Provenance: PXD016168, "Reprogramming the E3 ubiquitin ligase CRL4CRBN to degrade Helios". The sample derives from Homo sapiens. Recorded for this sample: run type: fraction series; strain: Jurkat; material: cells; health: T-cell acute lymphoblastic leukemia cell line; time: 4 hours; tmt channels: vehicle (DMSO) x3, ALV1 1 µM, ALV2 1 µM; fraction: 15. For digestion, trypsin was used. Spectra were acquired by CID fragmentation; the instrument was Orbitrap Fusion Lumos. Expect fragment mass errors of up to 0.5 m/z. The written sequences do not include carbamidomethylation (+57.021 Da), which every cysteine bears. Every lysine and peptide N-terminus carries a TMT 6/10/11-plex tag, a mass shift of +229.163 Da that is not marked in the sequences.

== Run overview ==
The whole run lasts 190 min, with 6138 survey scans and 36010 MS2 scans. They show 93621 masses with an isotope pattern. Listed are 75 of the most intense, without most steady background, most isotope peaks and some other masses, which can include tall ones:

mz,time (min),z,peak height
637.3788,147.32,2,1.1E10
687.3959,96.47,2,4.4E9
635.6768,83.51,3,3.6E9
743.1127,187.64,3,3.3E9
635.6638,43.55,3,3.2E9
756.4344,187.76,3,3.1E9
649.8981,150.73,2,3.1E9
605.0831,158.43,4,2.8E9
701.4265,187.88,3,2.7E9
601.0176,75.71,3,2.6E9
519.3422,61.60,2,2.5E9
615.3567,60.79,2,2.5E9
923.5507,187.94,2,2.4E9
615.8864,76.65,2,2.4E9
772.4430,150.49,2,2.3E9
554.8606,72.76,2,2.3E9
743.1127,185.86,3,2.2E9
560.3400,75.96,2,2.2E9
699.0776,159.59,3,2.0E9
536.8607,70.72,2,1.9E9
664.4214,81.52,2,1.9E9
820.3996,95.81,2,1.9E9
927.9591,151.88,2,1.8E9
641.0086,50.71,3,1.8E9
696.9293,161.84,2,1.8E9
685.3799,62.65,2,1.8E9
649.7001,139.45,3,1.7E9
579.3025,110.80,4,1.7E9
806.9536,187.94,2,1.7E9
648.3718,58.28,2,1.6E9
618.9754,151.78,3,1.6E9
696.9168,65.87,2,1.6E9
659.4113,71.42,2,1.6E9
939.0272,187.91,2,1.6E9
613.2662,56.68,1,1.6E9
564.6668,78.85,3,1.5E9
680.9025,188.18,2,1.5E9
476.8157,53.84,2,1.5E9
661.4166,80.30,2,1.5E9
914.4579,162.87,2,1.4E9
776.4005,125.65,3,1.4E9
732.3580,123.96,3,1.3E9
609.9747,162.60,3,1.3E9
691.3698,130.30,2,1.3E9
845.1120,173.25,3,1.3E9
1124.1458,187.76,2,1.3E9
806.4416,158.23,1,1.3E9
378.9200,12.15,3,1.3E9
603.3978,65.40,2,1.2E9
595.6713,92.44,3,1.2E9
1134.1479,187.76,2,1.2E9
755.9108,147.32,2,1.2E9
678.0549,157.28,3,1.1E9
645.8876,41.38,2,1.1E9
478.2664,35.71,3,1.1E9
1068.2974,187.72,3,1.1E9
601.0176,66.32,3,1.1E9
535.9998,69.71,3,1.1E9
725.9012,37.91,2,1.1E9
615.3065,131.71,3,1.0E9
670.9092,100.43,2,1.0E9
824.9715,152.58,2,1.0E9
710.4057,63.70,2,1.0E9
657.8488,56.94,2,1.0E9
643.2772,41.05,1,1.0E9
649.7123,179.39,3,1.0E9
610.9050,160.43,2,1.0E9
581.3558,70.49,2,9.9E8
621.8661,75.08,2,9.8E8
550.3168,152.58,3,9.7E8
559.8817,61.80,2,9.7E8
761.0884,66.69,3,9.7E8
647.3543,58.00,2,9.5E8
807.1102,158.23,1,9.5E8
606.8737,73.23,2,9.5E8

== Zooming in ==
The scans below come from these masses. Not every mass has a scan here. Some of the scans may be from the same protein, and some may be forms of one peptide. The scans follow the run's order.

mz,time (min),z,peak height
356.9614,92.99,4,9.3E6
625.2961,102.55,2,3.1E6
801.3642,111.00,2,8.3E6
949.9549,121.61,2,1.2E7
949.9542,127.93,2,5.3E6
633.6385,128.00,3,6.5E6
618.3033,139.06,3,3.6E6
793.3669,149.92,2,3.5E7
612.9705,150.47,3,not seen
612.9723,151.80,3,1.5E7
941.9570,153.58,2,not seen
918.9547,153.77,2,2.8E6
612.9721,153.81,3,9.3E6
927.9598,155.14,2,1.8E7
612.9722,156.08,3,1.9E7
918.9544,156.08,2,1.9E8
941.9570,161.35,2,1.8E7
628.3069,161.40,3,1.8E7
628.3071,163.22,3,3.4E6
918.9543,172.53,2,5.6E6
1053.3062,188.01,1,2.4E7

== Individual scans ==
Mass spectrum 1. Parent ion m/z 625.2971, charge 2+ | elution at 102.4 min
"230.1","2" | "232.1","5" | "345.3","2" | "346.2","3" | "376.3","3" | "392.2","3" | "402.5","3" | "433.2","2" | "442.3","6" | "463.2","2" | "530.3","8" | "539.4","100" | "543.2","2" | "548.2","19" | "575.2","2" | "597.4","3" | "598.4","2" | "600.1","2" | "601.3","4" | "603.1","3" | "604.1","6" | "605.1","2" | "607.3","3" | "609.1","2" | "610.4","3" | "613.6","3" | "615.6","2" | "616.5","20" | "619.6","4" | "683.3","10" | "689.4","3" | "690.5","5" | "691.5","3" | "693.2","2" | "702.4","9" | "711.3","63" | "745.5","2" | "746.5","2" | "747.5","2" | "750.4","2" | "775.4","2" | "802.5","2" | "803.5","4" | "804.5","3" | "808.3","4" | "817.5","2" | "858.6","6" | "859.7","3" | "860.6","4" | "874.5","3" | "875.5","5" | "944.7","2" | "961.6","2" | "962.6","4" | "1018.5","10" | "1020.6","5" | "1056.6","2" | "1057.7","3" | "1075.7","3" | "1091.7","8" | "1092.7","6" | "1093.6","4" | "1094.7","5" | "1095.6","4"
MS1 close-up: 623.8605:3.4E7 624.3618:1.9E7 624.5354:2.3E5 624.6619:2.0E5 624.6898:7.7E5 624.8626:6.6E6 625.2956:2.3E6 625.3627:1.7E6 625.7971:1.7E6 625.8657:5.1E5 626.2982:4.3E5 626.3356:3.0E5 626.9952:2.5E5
Assigned peaks: y2 +GR at 232.1 | y3 +N at 346.2 | y5 +DS at 548.2 | b1 +D at 345.3 | b4 +EDL at 702.4 | b5 +D at 817.5 | b7 +SN at 1018.5 | b8 +G at 1075.7 | y5-18 at 530.3 | parent-18^2 at 616.5
First choice: DEDLDSNGR
Conf.: 0.70
From: Protocadherin alpha-C1 (PCDHAC1, Q9H158), if the peptide is right

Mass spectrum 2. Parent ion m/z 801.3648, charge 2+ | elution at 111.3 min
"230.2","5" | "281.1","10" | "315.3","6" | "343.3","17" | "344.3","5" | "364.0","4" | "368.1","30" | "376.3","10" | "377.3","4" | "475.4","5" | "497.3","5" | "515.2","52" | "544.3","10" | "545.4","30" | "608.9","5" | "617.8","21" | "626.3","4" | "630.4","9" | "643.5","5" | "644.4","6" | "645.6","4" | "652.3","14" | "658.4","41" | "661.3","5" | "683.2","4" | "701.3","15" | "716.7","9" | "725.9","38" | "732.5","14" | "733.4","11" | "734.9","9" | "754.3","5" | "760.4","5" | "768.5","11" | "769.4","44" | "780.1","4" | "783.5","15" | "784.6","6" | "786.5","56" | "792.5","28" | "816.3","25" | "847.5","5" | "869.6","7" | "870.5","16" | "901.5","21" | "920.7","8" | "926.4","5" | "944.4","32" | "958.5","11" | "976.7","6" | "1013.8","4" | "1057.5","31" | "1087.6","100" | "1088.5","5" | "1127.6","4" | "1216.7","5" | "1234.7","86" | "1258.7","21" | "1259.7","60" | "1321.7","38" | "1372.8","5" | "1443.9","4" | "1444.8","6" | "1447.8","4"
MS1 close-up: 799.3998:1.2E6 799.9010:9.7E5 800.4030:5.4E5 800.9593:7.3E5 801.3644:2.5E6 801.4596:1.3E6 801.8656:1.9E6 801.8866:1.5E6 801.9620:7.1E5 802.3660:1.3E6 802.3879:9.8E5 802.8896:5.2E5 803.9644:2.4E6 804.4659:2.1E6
Assigned peaks: y2 +M(+15.99)D at 281.1 | y3 +S at 368.1 | y4 +F at 515.2 | y5 +E at 644.4 | y6 +G at 701.3 | y7 +D at 816.3 | y8 +Q at 944.4 | y9 +L at 1057.5 | b3 +DSL at 545.4 | b4 +L at 658.4 | b5 +Q at 786.5 | b6 +D at 901.5 | b7 +G at 958.5 | b8 +E at 1087.6 | b9 +F at 1234.7 | b10 +S at 1321.7 | y4-18 at 497.3 | y5-18 at 626.3 | y6-18 at 683.2 | y8-18 at 926.4 | b5-18 at 768.5 | b5-17 at 769.4 | b9-18 at 1216.7 | a4 at 630.4 | parent-18^2 at 792.5 | b8 iso1 at 1088.5
First choice: DSLLQDGEFSM(+15.99)D
Conf.: 0.99
From: Profilin-1 (PFN1, P07737)

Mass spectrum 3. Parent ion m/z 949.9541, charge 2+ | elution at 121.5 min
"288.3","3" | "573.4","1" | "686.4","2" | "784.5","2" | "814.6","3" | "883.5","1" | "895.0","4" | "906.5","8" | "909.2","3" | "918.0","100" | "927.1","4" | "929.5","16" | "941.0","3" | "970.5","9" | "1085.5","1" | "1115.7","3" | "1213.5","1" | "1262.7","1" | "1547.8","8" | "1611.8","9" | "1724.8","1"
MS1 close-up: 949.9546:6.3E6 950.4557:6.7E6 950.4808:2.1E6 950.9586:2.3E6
Assigned peaks: y2 +LR at 288.3 | y6 at 784.5 | y8 +GE at 970.5 | y9 +D at 1085.5 | y10 +Q at 1213.5 | b3 +DS(+27.99)L at 573.4 | b4 +L at 686.4 | b5 +Q at 814.6 | b6 +D at 929.5 | b8 +GE at 1115.7 | b9 +F at 1262.7 | b12 +SM(+15.99)D at 1611.8 | b13 +L at 1724.8 | parent-18^2 at 941.0
First choice: DS(+27.99)LLQDGEFSM(+15.99)DLR
Conf.: 0.85
From: Profilin-1 (PFN1, P07737)

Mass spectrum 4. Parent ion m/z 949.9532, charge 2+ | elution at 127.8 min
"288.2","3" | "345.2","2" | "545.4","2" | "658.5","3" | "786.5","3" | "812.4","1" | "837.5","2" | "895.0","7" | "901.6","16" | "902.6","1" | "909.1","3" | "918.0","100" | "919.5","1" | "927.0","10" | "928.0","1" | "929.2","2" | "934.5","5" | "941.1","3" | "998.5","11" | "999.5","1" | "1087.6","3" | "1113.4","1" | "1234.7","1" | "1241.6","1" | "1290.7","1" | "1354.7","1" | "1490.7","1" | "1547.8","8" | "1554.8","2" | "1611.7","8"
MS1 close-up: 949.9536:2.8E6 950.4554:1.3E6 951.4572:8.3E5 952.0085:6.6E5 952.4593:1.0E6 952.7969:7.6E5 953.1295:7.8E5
Against scan 2, the neutral mass is about 297.18 Da heavier. Recurring here: scan 2's b3, b4, b5, b6, b8 and b9. Moved by the same mass: scan 2's y4 to 812.4 (y6 here), y6 to 998.5 (y8 here), y8 to 1241.6 (y10 here), y9 to 1354.7 (y11 here).
Assigned peaks: y2 +LR at 288.2 | y6 at 812.4 | y8 +GE at 998.5 | y10 +QD at 1241.6 | y11 +L at 1354.7 | y13 +SL at 1554.8 | b3 +DSL at 545.4 | b4 +L at 658.5 | b5 +Q at 786.5 | b6 +D at 901.6 | b8 +GE at 1087.6 | b9 +F at 1234.7 | b12 +S(+27.99)M(+15.99)D at 1611.7 | parent-18^2 at 941.1 | b6 iso1 at 902.6 | y8 iso1 at 999.5
First choice: DSLLQDGEFS(+27.99)M(+15.99)DLR
Conf.: 0.85
From: Profilin-1 (PFN1, P07737)

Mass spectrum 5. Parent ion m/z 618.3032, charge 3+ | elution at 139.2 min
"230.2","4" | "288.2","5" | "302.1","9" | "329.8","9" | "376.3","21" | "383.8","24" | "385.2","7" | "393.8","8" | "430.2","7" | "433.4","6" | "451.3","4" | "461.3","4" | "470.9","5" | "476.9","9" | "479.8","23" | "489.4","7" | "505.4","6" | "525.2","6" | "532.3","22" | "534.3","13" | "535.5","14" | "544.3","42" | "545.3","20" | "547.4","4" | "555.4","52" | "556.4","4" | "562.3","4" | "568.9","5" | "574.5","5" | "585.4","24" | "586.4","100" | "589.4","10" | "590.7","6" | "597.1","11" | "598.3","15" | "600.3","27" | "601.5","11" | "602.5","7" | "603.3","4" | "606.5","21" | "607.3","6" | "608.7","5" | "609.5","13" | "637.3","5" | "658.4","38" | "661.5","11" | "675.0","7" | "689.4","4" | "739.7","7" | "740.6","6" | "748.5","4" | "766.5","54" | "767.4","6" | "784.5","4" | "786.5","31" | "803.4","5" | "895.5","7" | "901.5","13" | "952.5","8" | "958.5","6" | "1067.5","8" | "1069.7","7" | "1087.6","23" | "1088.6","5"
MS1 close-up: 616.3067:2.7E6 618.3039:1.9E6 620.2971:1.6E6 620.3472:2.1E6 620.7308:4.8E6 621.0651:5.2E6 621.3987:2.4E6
Relative to scan 4, the neutral mass is about 46.00 Da lighter. Shared peaks include that scan's b4, b5, b6, b8 and y2. Shifted by that mass: that scan's y6 to 766.5, y8 to 952.5.
Assigned peaks: y2 +LR at 288.2 | y3 +D(-18.01) at 385.2 | y4 +M(+15.99) at 532.3 | y6 +FS at 766.5 | y6^2 at 383.8 | y7 +E at 895.5 | y8 +G at 952.5 | y8^2 at 476.9 | y9 +D at 1067.5 | y9^2 at 534.3 | y10^2 +Q at 598.3 | b4 at 658.4 | b4^2 at 329.8 | b5 +Q at 786.5 | b5^2 at 393.8 | b6 +D at 901.5 | b7 +G at 958.5 | b7^2 at 479.8 | b8 +E at 1087.6 | b8^2 at 544.3 | b10^2 +FS at 661.5 | y6-18 at 748.5 | y10-18^2 at 589.4 | b7-18^2 at 470.9 | b8-18^2 at 535.5 | y6 iso1 at 767.4 | b8 iso1 at 1088.6
First choice: DSLLQDGEFSM(+15.99)D(-18.01)LR
Conf.: 0.85
From: Profilin-1 (PFN1, P07737)

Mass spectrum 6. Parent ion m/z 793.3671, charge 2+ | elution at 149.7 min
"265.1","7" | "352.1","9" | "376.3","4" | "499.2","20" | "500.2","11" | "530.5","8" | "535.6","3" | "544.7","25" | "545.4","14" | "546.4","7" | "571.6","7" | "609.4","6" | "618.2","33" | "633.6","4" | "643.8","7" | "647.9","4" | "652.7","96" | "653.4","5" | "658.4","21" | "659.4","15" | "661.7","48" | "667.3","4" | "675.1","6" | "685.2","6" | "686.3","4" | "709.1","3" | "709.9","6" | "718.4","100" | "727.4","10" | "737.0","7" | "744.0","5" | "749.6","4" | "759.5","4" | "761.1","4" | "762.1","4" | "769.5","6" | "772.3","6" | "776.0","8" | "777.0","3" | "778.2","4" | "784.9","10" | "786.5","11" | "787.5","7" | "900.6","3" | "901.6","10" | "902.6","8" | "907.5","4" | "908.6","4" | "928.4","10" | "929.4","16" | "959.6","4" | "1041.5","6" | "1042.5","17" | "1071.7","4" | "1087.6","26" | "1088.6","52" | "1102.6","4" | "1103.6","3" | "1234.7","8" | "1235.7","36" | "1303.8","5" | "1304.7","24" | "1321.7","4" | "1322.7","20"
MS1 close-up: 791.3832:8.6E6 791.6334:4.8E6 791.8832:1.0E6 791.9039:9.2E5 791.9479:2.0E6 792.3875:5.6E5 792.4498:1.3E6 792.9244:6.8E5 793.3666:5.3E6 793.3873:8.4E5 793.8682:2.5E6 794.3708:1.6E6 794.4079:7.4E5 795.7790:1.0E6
Against scan 2, this peptide measures about 16.00 Da lighter. Shared peaks include scan 2's b3, b4, b5, b6, b8, b9 and b10. Moved by the same mass: scan 2's y2 to 265.1, y3 to 352.1, y4 to 499.2, y6 to 685.2, y8 to 928.4.
Assigned peaks: y2 +MD at 265.1 | y3 +S at 352.1 | y4 +F at 499.2 | y6 +GE at 685.2 | y8 +QD at 928.4 | y9 +L at 1041.5 | b3 +DSL at 545.4 | b4 +L at 658.4 | b5 +Q at 786.5 | b6 +D at 901.6 | b8 +GE at 1087.6 | b9 +F at 1234.7 | b10 +S at 1321.7 | y6-18 at 667.3 | b5-17 at 769.5 | b10-17 at 1304.7 | b5 iso1 at 787.5
First choice: DSLLQDGEFSMD
Conf.: 0.99
From: Profilin-1 (PFN1, P07737)

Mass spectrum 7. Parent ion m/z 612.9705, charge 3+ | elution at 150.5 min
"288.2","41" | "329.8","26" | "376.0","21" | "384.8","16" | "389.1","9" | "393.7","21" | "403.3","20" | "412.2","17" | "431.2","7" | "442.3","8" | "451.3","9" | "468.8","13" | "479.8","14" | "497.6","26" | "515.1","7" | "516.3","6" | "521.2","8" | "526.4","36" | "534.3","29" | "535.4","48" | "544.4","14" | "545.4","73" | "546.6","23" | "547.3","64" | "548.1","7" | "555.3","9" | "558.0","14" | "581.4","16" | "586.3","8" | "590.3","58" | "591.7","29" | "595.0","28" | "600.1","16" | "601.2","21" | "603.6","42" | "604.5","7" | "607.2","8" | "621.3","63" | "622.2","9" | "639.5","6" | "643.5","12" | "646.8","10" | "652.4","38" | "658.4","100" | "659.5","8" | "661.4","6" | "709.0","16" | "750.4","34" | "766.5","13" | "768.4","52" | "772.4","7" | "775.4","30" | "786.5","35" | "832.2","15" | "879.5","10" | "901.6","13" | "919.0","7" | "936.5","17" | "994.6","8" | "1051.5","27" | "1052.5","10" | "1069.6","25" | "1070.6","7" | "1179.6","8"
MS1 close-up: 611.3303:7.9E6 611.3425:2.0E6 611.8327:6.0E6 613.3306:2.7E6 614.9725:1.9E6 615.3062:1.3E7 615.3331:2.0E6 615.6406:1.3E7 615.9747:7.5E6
Relative to scan 5, this peptide measures about 16.00 Da lighter. Recurring here: scan 5's b4, b5, b6, b7^2 and y2. Moved by the same mass, divided by the ion's charge: scan 5's y7 to 879.5, y8 to 936.5, y8^2 to 468.8, y9 to 1051.5, y9^2 to 526.4.
Assigned peaks: y2 +LR at 288.2 | y3 +D at 403.3 | y4 +M at 534.3 | y5 +S at 621.3 | y6 +F at 768.4 | y7 +E(-18.01) at 879.5 | y8 +G at 936.5 | y8^2 at 468.8 | y9 +D at 1051.5 | y9^2 at 526.4 | y10 +Q at 1179.6 | y10^2 at 590.3 | y11^2 +L at 646.8 | b3 +DSL at 545.4 | b4 +L at 658.4 | b5 +Q at 786.5 | b6 +D at 901.6 | b7^2 +G at 479.8 | b8 +E(-18.01) at 1069.6 | b8^2 at 535.4 | b10^2 +FS at 652.4 | b12^2 +MD at 775.4 | b13^2 +L at 832.2 | y6-18 at 750.4 | y7-18^2 at 431.2 | y10-18^2 at 581.4 | b10-18^2 at 643.5 | b11-18^2 at 709.0 | b12-18^2 at 766.5 | parent-18^3 at 607.2 | y5 iso1 at 622.2 | b4 iso1 at 659.5 | y9 iso1 at 1052.5 | b8 iso1 at 1070.6
First choice: DSLLQDGE(-18.01)FSMDLR
Conf.: 0.85
From: Profilin-1 (PFN1, P07737)

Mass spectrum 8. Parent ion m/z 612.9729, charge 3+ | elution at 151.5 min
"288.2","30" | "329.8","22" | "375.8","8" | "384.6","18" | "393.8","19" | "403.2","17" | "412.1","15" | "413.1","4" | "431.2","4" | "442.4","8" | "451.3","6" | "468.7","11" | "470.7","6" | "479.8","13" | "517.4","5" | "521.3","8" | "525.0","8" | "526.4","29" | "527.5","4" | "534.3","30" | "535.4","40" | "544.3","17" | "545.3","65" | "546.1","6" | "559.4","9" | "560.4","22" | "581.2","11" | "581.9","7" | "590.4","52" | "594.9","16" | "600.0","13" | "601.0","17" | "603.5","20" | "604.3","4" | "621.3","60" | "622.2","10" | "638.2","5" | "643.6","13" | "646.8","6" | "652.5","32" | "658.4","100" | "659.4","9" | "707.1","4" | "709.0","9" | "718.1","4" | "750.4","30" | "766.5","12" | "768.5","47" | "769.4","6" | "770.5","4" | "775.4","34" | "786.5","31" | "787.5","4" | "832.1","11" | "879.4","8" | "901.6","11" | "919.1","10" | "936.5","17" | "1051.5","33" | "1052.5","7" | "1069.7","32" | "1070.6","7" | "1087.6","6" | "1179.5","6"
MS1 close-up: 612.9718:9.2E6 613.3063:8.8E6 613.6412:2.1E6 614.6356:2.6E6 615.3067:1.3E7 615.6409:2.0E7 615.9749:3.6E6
Same precursor as scan 7. The peaks in common include that scan's y6, y7, y8, y8^2, y9, y10, y10^2 and y11^2.
Assigned peaks: y2 +LR at 288.2 | y3 +D at 403.2 | y4 +M at 534.3 | y5 +S at 621.3 | y6 +F at 768.5 | y7 +E(-18.01) at 879.4 | y8 +G at 936.5 | y8^2 at 468.7 | y9 +D at 1051.5 | y10 +Q at 1179.5 | y10^2 at 590.4 | y11^2 +L at 646.8 | b3 +DSL at 545.3 | b4 +L at 658.4 | b4^2 at 329.8 | b5 +Q at 786.5 | b5^2 at 393.8 | b6 +D at 901.6 | b7^2 +G at 479.8 | b8 +E(-18.01) at 1069.7 | b8^2 at 535.4 | b10^2 +FS at 652.5 | b11^2 +M at 718.1 | b12^2 +D at 775.4 | b13^2 +L at 832.1 | y6-18 at 750.4 | y7-18^2 at 431.2 | y10-18^2 at 581.2 | b9-18^2 at 600.0 | b10-18^2 at 643.6 | b11-18^2 at 709.0 | b12-18^2 at 766.5 | y9^2 or b8-18^2 at 526.4 | b3 iso1 at 546.1 | y5 iso1 at 622.2 | b4 iso1 at 659.4 | b5 iso1 at 787.5 | y9 iso1 at 1052.5 | b8 iso1 at 1070.6
First choice: DSLLQDGE(-18.01)FSMDLR
Conf.: 0.85
From: Profilin-1 (PFN1, P07737)

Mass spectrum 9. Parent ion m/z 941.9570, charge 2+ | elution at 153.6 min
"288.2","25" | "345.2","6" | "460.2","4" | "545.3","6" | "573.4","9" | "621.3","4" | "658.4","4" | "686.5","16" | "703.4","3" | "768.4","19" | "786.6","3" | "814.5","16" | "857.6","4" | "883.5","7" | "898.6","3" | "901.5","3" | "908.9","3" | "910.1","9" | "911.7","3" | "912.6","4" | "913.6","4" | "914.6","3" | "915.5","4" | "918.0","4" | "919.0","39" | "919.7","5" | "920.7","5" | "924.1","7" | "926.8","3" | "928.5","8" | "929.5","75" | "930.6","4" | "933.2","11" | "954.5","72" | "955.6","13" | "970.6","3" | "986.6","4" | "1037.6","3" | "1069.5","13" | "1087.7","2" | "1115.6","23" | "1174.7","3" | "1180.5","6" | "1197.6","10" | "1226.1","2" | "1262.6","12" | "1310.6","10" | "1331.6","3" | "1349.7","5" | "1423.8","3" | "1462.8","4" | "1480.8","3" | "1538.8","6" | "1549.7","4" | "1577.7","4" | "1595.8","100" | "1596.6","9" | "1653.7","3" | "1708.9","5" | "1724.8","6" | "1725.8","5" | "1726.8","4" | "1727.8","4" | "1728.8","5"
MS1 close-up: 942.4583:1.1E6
Relative to scan 4, this peptide measures about 15.99 Da lighter. The peaks in common include that scan's y2. Shifted by that mass: scan 4's b12 to 1595.8, y13 to 1538.8.
Assigned peaks: y2 +LR at 288.2 | y5 +SMD at 621.3 | y6 +F at 768.4 | y8 +GE at 954.5 | y9 +D at 1069.5 | y10 +Q at 1197.6 | y11 +L at 1310.6 | y12 +L at 1423.8 | y13 +S(+27.99) at 1538.8 | b1 +D at 345.2 | b2 +S(+27.99) at 460.2 | b3 +L at 573.4 | b4 +L at 686.5 | b5 +Q at 814.5 | b6 +D at 929.5 | b7 +G at 986.6 | b8 +E at 1115.6 | b9 +F at 1262.6 | b10 +S at 1349.7 | b11 +M at 1480.8 | b12 +D at 1595.8 | b13 +L at 1708.9 | y10-17 at 1180.5 | y12-18^2 at 703.4 | b6-17 at 912.6 | b11-18 at 1462.8 | b12-18 at 1577.7 | a3 at 545.3 | a4 at 658.4 | a5 at 786.6 | a6 at 901.5 | a8 at 1087.7 | parent-18^2 at 933.2 | b6 iso1 at 930.6 | y8 iso1 at 955.6 | b12 iso1 at 1596.6
First choice: DS(+27.99)LLQDGEFSMDLR
Conf.: 0.90
From: Profilin-1 (PFN1, P07737)

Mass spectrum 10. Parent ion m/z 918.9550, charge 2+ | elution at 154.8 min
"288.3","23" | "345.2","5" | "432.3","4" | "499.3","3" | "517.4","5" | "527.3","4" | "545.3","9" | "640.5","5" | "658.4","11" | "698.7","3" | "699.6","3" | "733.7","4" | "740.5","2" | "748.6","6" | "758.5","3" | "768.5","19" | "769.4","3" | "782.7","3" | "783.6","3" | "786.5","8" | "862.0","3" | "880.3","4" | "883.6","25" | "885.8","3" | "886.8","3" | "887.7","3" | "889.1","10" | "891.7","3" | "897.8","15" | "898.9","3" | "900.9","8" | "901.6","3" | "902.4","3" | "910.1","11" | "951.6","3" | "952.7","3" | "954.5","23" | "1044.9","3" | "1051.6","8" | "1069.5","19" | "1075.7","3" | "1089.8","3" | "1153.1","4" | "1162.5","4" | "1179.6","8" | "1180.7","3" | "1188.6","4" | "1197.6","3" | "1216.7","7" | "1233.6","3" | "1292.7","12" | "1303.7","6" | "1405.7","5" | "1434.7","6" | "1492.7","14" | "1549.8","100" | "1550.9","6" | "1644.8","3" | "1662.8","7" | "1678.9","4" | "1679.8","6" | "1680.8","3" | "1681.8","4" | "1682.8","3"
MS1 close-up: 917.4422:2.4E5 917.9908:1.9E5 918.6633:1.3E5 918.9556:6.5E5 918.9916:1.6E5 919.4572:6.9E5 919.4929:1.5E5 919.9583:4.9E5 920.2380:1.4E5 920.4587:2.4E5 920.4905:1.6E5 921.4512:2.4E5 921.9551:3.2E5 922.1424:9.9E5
The same neutral mass as scan 8, in a different charge state, but 3 min later. A modification may sit on another residue here, which would move the fragments between the two sites. Shared peaks include scan 8's b3, b4, b5, b8, y2 and y10.
Assigned peaks: y2 +LR at 288.3 | y8 at 954.5 | y10 +QD(-18.01) at 1179.6 | y11 +L at 1292.7 | y12 +L at 1405.7 | y13 +S at 1492.7 | b1 +D at 345.2 | b2 +S at 432.3 | b3 +L at 545.3 | b4 +L at 658.4 | b5 +Q at 786.5 | b6 +D(-18.01) at 883.6 | b8 +GE at 1069.5 | b9 +F at 1216.7 | b10 +S at 1303.7 | b11 +M at 1434.7 | b12 +D at 1549.8 | b13 +L at 1662.8 | y10-17 at 1162.5 | b3-18 at 527.3 | b4-18 at 640.5 | b13-18 at 1644.8 | a5 at 758.5 | a9 at 1188.6 | b5-18 or y6 at 768.5 | parent-18^2 at 910.1 | y10 iso1 at 1180.7 | b12 iso1 at 1550.9
First choice: DSLLQD(-18.01)GEFSMDLR
Conf.: 0.90
From: Profilin-1 (PFN1, P07737)

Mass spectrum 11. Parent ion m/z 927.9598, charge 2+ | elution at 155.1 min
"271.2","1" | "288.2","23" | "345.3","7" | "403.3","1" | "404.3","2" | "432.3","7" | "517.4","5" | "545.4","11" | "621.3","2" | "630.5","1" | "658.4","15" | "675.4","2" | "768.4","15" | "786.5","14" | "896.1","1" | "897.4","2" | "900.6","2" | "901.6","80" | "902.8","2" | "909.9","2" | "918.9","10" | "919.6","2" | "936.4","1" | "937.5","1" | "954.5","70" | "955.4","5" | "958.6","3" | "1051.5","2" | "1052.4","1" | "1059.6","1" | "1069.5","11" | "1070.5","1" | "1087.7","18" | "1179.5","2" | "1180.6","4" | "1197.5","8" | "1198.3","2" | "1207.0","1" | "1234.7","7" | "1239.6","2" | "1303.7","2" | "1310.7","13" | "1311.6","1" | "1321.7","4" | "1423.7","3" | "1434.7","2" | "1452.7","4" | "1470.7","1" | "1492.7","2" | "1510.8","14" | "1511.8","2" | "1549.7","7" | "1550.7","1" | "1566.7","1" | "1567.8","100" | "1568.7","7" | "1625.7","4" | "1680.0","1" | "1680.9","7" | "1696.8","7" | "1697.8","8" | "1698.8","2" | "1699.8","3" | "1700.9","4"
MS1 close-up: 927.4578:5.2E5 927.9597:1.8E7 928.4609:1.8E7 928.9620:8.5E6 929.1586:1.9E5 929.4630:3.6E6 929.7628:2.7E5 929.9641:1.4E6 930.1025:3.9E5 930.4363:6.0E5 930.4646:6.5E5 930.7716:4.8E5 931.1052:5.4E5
Against scan 8, the neutral mass is about 18.01 Da heavier. The peaks in common include that scan's b3, b4, b5, b6, y2, y3, y5 and y6. Moved by the same mass: scan 8's b8 to 1087.7, y8 to 954.5, y9 to 1069.5, y10 to 1197.5.
Assigned peaks: y2 +LR at 288.2 | y3 +D at 403.3 | y5 +SM at 621.3 | y6 +F at 768.4 | y8 +GE at 954.5 | y9 +D at 1069.5 | y10 +Q at 1197.5 | y11 +L at 1310.7 | y12 +L at 1423.7 | y13 +S at 1510.8 | b1 +D at 345.3 | b2 +S at 432.3 | b3 +L at 545.4 | b4 +L at 658.4 | b5 +Q at 786.5 | b6 +D at 901.6 | b7 +G at 958.6 | b8 +E at 1087.7 | b9 +F at 1234.7 | b10 +S at 1321.7 | b11 +M at 1452.7 | b12 +D at 1567.8 | b13 +L at 1680.9 | y8-18 at 936.4 | y9-18 at 1051.5 | y10-17 at 1180.6 | y13-18 at 1492.7 | b11-18 at 1434.7 | b12-18 at 1549.7 | a2 at 404.3 | parent-18^2 at 918.9 | b6 iso1 at 902.8 | y8 iso1 at 955.4 | y11 iso1 at 1311.6 | y13 iso1 at 1511.8 | b12 iso1 at 1568.7
First choice: DSLLQDGEFSMDLR
Conf.: 0.99
From: Profilin-1 (PFN1, P07737)

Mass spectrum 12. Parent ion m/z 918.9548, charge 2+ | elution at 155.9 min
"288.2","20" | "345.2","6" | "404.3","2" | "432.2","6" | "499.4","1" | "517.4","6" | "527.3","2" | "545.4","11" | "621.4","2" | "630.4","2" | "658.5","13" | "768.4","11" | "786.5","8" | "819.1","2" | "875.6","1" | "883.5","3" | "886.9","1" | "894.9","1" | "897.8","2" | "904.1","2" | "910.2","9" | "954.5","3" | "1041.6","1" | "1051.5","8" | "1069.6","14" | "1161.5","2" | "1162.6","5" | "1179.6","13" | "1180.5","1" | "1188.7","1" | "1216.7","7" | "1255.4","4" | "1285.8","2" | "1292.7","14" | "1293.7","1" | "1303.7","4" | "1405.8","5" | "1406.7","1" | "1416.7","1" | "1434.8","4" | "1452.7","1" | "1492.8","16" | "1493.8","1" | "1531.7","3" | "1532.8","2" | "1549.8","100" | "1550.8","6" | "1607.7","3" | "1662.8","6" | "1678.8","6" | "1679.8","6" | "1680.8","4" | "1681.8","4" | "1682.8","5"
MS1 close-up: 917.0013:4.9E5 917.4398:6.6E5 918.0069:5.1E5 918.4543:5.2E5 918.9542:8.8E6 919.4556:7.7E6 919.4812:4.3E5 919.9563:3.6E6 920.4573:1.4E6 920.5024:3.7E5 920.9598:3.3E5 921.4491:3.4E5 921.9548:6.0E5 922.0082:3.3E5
The same precursor as scan 10. Shared peaks include scan 10's b12, b13, y2, y8, y10, y11, y12 and y13.
Assigned peaks: y2 +LR at 288.2 | y5 +SMD at 621.4 | y6 +F at 768.4 | y8 +GE at 954.5 | y10 +QD(-18.01) at 1179.6 | y11 +L at 1292.7 | y12 +L at 1405.8 | y13 +S at 1492.8 | b1 +D at 345.2 | b2 +S at 432.2 | b3 +L at 545.4 | b4 +L at 658.5 | b5 +Q at 786.5 | b6 +D(-18.01) at 883.5 | b8 +GE at 1069.6 | b9 +F at 1216.7 | b10 +S at 1303.7 | b11 +M at 1434.8 | b12 +D at 1549.8 | b13 +L at 1662.8 | y10-18 at 1161.5 | y10-17 at 1162.6 | b10-18 at 1285.8 | b11-18 at 1416.7 | b12-18 at 1531.7 | a2 at 404.3 | a4 at 630.4 | parent-18^2 at 910.2 | y10 iso1 at 1180.5 | y11 iso1 at 1293.7 | y12 iso1 at 1406.7 | y13 iso1 at 1493.8 | b12 iso1 at 1550.8
First choice: DSLLQD(-18.01)GEFSMDLR
Conf.: 0.90
From: Profilin-1 (PFN1, P07737)

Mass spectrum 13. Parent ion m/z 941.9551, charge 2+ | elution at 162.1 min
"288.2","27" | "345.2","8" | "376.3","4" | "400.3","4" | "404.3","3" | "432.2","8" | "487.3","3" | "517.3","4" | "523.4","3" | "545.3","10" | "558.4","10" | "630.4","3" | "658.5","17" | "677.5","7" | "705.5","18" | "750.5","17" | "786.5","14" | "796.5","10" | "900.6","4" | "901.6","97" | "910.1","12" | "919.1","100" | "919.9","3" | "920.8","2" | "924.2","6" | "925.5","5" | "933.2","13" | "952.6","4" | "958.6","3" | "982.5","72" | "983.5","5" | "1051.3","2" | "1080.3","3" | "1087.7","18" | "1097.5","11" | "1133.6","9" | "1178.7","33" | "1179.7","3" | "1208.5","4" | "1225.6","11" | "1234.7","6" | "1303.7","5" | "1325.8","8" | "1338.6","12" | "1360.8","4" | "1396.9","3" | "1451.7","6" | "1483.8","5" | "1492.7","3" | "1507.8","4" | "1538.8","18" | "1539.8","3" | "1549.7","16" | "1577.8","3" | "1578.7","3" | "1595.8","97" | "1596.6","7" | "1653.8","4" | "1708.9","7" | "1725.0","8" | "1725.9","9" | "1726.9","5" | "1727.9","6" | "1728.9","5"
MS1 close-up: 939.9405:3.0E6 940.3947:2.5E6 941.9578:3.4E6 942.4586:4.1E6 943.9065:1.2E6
The same precursor as scan 9, but 9 min later. A modification may sit on another residue here, which would move the fragments between the two sites. Recurring here: that scan's b1, b12, b13, y2 and y13.
Assigned peaks: y2 +LR at 288.2 | y6 at 796.5 | y7 +E at 925.5 | y8 +G at 982.5 | y9 +D at 1097.5 | y10 +Q at 1225.6 | y11 +L at 1338.6 | y12 +L at 1451.7 | y13 +S at 1538.8 | b1 +D at 345.2 | b2 +S at 432.2 | b3 +L at 545.3 | b4 +L at 658.5 | b5 +Q at 786.5 | b6 +D at 901.6 | b7 +G at 958.6 | b8 +E at 1087.7 | b9 +F at 1234.7 | b12 +S(+27.99)MD at 1595.8 | b13 +L at 1708.9 | y10-17 at 1208.5 | b12-18 at 1577.8 | b12-17 at 1578.7 | a2 at 404.3 | a4 at 630.4 | parent-18^2 at 933.2 | y8 iso1 at 983.5 | y13 iso1 at 1539.8 | b12 iso1 at 1596.6
First choice: DSLLQDGEFS(+27.99)MDLR
Conf.: 0.85
From: Profilin-1 (PFN1, P07737)

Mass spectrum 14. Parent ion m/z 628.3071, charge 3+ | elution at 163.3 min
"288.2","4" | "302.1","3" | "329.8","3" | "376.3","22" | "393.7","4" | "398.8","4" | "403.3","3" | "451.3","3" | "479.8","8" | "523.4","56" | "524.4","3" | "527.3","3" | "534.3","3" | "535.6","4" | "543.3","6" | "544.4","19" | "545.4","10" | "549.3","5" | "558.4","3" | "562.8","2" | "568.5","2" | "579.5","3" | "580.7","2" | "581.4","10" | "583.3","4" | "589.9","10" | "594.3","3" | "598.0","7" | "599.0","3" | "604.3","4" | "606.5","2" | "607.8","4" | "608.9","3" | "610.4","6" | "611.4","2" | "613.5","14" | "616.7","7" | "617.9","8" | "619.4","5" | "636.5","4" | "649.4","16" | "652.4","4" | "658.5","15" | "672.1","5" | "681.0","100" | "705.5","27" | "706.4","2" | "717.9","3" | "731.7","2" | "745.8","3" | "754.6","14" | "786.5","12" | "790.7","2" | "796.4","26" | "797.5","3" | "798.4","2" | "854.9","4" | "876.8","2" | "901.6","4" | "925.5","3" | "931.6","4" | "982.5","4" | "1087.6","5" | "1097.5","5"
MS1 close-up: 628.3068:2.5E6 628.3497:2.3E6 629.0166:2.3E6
Same neutral mass as scan 13, at another charge. The peaks in common include scan 13's b5, b6, b8, y2, y6, y7, y8 and y9.
Assigned peaks: y2 +LR at 288.2 | y3 +D at 403.3 | y4 +M at 534.3 | y5 +S(+27.99) at 649.4 | y6 +F at 796.4 | y7 +E at 925.5 | y8 +G at 982.5 | y9 +D at 1097.5 | y9^2 at 549.3 | y10^2 +Q at 613.5 | b4 at 658.5 | b5 +Q at 786.5 | b6 +D at 901.6 | b7^2 +G at 479.8 | b8 +E at 1087.6 | b8^2 at 544.4 | b13^2 at 854.9 | y6 iso1 at 797.5
First choice: DSLLQDGEFS(+27.99)MDLR
Conf.: 0.90
From: Profilin-1 (PFN1, P07737)

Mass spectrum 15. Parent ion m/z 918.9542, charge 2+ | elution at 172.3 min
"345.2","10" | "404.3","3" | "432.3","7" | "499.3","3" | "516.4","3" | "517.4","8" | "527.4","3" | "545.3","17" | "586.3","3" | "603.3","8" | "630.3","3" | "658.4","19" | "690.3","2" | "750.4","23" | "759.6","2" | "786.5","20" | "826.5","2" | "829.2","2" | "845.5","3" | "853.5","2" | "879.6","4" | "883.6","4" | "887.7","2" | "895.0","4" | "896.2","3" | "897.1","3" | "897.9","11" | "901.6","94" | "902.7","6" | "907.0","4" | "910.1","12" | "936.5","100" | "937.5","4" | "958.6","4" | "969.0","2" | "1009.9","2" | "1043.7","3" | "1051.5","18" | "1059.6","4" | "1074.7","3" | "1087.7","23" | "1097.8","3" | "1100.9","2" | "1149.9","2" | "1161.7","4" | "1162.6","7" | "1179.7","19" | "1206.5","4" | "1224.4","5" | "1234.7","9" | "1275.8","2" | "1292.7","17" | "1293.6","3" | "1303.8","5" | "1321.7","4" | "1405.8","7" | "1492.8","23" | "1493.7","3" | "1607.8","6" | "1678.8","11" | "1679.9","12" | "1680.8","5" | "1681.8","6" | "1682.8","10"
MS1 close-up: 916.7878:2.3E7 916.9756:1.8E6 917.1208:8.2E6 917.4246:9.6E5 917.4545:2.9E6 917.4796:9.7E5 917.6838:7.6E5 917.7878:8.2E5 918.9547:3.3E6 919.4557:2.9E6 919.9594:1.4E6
Same precursor as scan 12, but 16 min later. A modification may sit on another residue here, which would move the fragments between the two sites. The peaks in common include that scan's b2, b3, b4, b5, y10, y11, y12 and y13.
Assigned peaks: y4 at 516.4 | y5 +S at 603.3 | y6 +F at 750.4 | y7 +E at 879.6 | y8 +G at 936.5 | y9 +D at 1051.5 | y10 +Q at 1179.7 | y11 +L at 1292.7 | y12 +L at 1405.8 | y13 +S at 1492.8 | b1 +D at 345.2 | b2 +S at 432.3 | b3 +L at 545.3 | b4 +L at 658.4 | b5 +Q at 786.5 | b6 +D at 901.6 | b7 +G at 958.6 | b8 +E at 1087.7 | b9 +F at 1234.7 | b10 +S at 1321.7 | y4-17 at 499.3 | y5-17 at 586.3 | y10-18 at 1161.7 | y10-17 at 1162.6 | b3-18 at 527.4 | b6-18 at 883.6 | b10-18 at 1303.8 | a2 at 404.3 | a3 at 517.4 | a8 at 1059.6 | parent-18^2 at 910.1 | b6 iso1 at 902.7 | y8 iso1 at 937.5 | y11 iso1 at 1293.6 | y13 iso1 at 1493.7
First choice: DSLLQDGEFSMD(-18.01)LR
Conf.: 0.70
From: Profilin-1 (PFN1, P07737), if the peptide is right

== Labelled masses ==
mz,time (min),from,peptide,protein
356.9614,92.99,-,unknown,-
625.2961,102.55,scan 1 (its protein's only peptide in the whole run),DEDLDSNGR (uncertain),"PCDHAC1, if the peptide is right (rests on one peptide)"
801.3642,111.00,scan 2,DSLLQDGEFSM(+15.99)D,PFN1
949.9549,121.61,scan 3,DS(+27.99)LLQDGEFSM(+15.99)DLR,PFN1
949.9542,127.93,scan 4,DSLLQDGEFS(+27.99)M(+15.99)DLR,PFN1
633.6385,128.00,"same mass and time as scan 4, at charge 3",DSLLQDGEFS(+27.99)M(+15.99)DLR,PFN1
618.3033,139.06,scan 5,DSLLQDGEFSM(+15.99)D(-18.01)LR,PFN1
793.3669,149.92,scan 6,DSLLQDGEFSMD,PFN1
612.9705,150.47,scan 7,DSLLQDGE(-18.01)FSMDLR,PFN1
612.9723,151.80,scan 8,DSLLQDGE(-18.01)FSMDLR,PFN1
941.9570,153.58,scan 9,DS(+27.99)LLQDGEFSMDLR,PFN1
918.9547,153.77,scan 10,DSLLQD(-18.01)GEFSMDLR,PFN1
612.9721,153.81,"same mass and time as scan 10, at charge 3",DSLLQD(-18.01)GEFSMDLR,PFN1
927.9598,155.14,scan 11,DSLLQDGEFSMDLR,PFN1
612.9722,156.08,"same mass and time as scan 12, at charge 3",DSLLQD(-18.01)GEFSMDLR,PFN1
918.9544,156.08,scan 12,DSLLQD(-18.01)GEFSMDLR,PFN1
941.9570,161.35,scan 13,DSLLQDGEFS(+27.99)MDLR,PFN1
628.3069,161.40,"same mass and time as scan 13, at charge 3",DSLLQDGEFS(+27.99)MDLR,PFN1
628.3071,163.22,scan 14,DSLLQDGEFS(+27.99)MDLR,PFN1
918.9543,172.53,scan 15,DSLLQDGEFSMD(-18.01)LR (uncertain),"PFN1, if the peptide is right"
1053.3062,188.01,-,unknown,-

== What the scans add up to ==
- Scans 2, 3, 4, 5, 6, 7, 8, 9, 10, 11, 12, 13 and 14: 2 peptides of Profilin-1 (PFN1, P07737). These scans cover residues 76-89 of its 140 residues. Scan 15 may belong here too.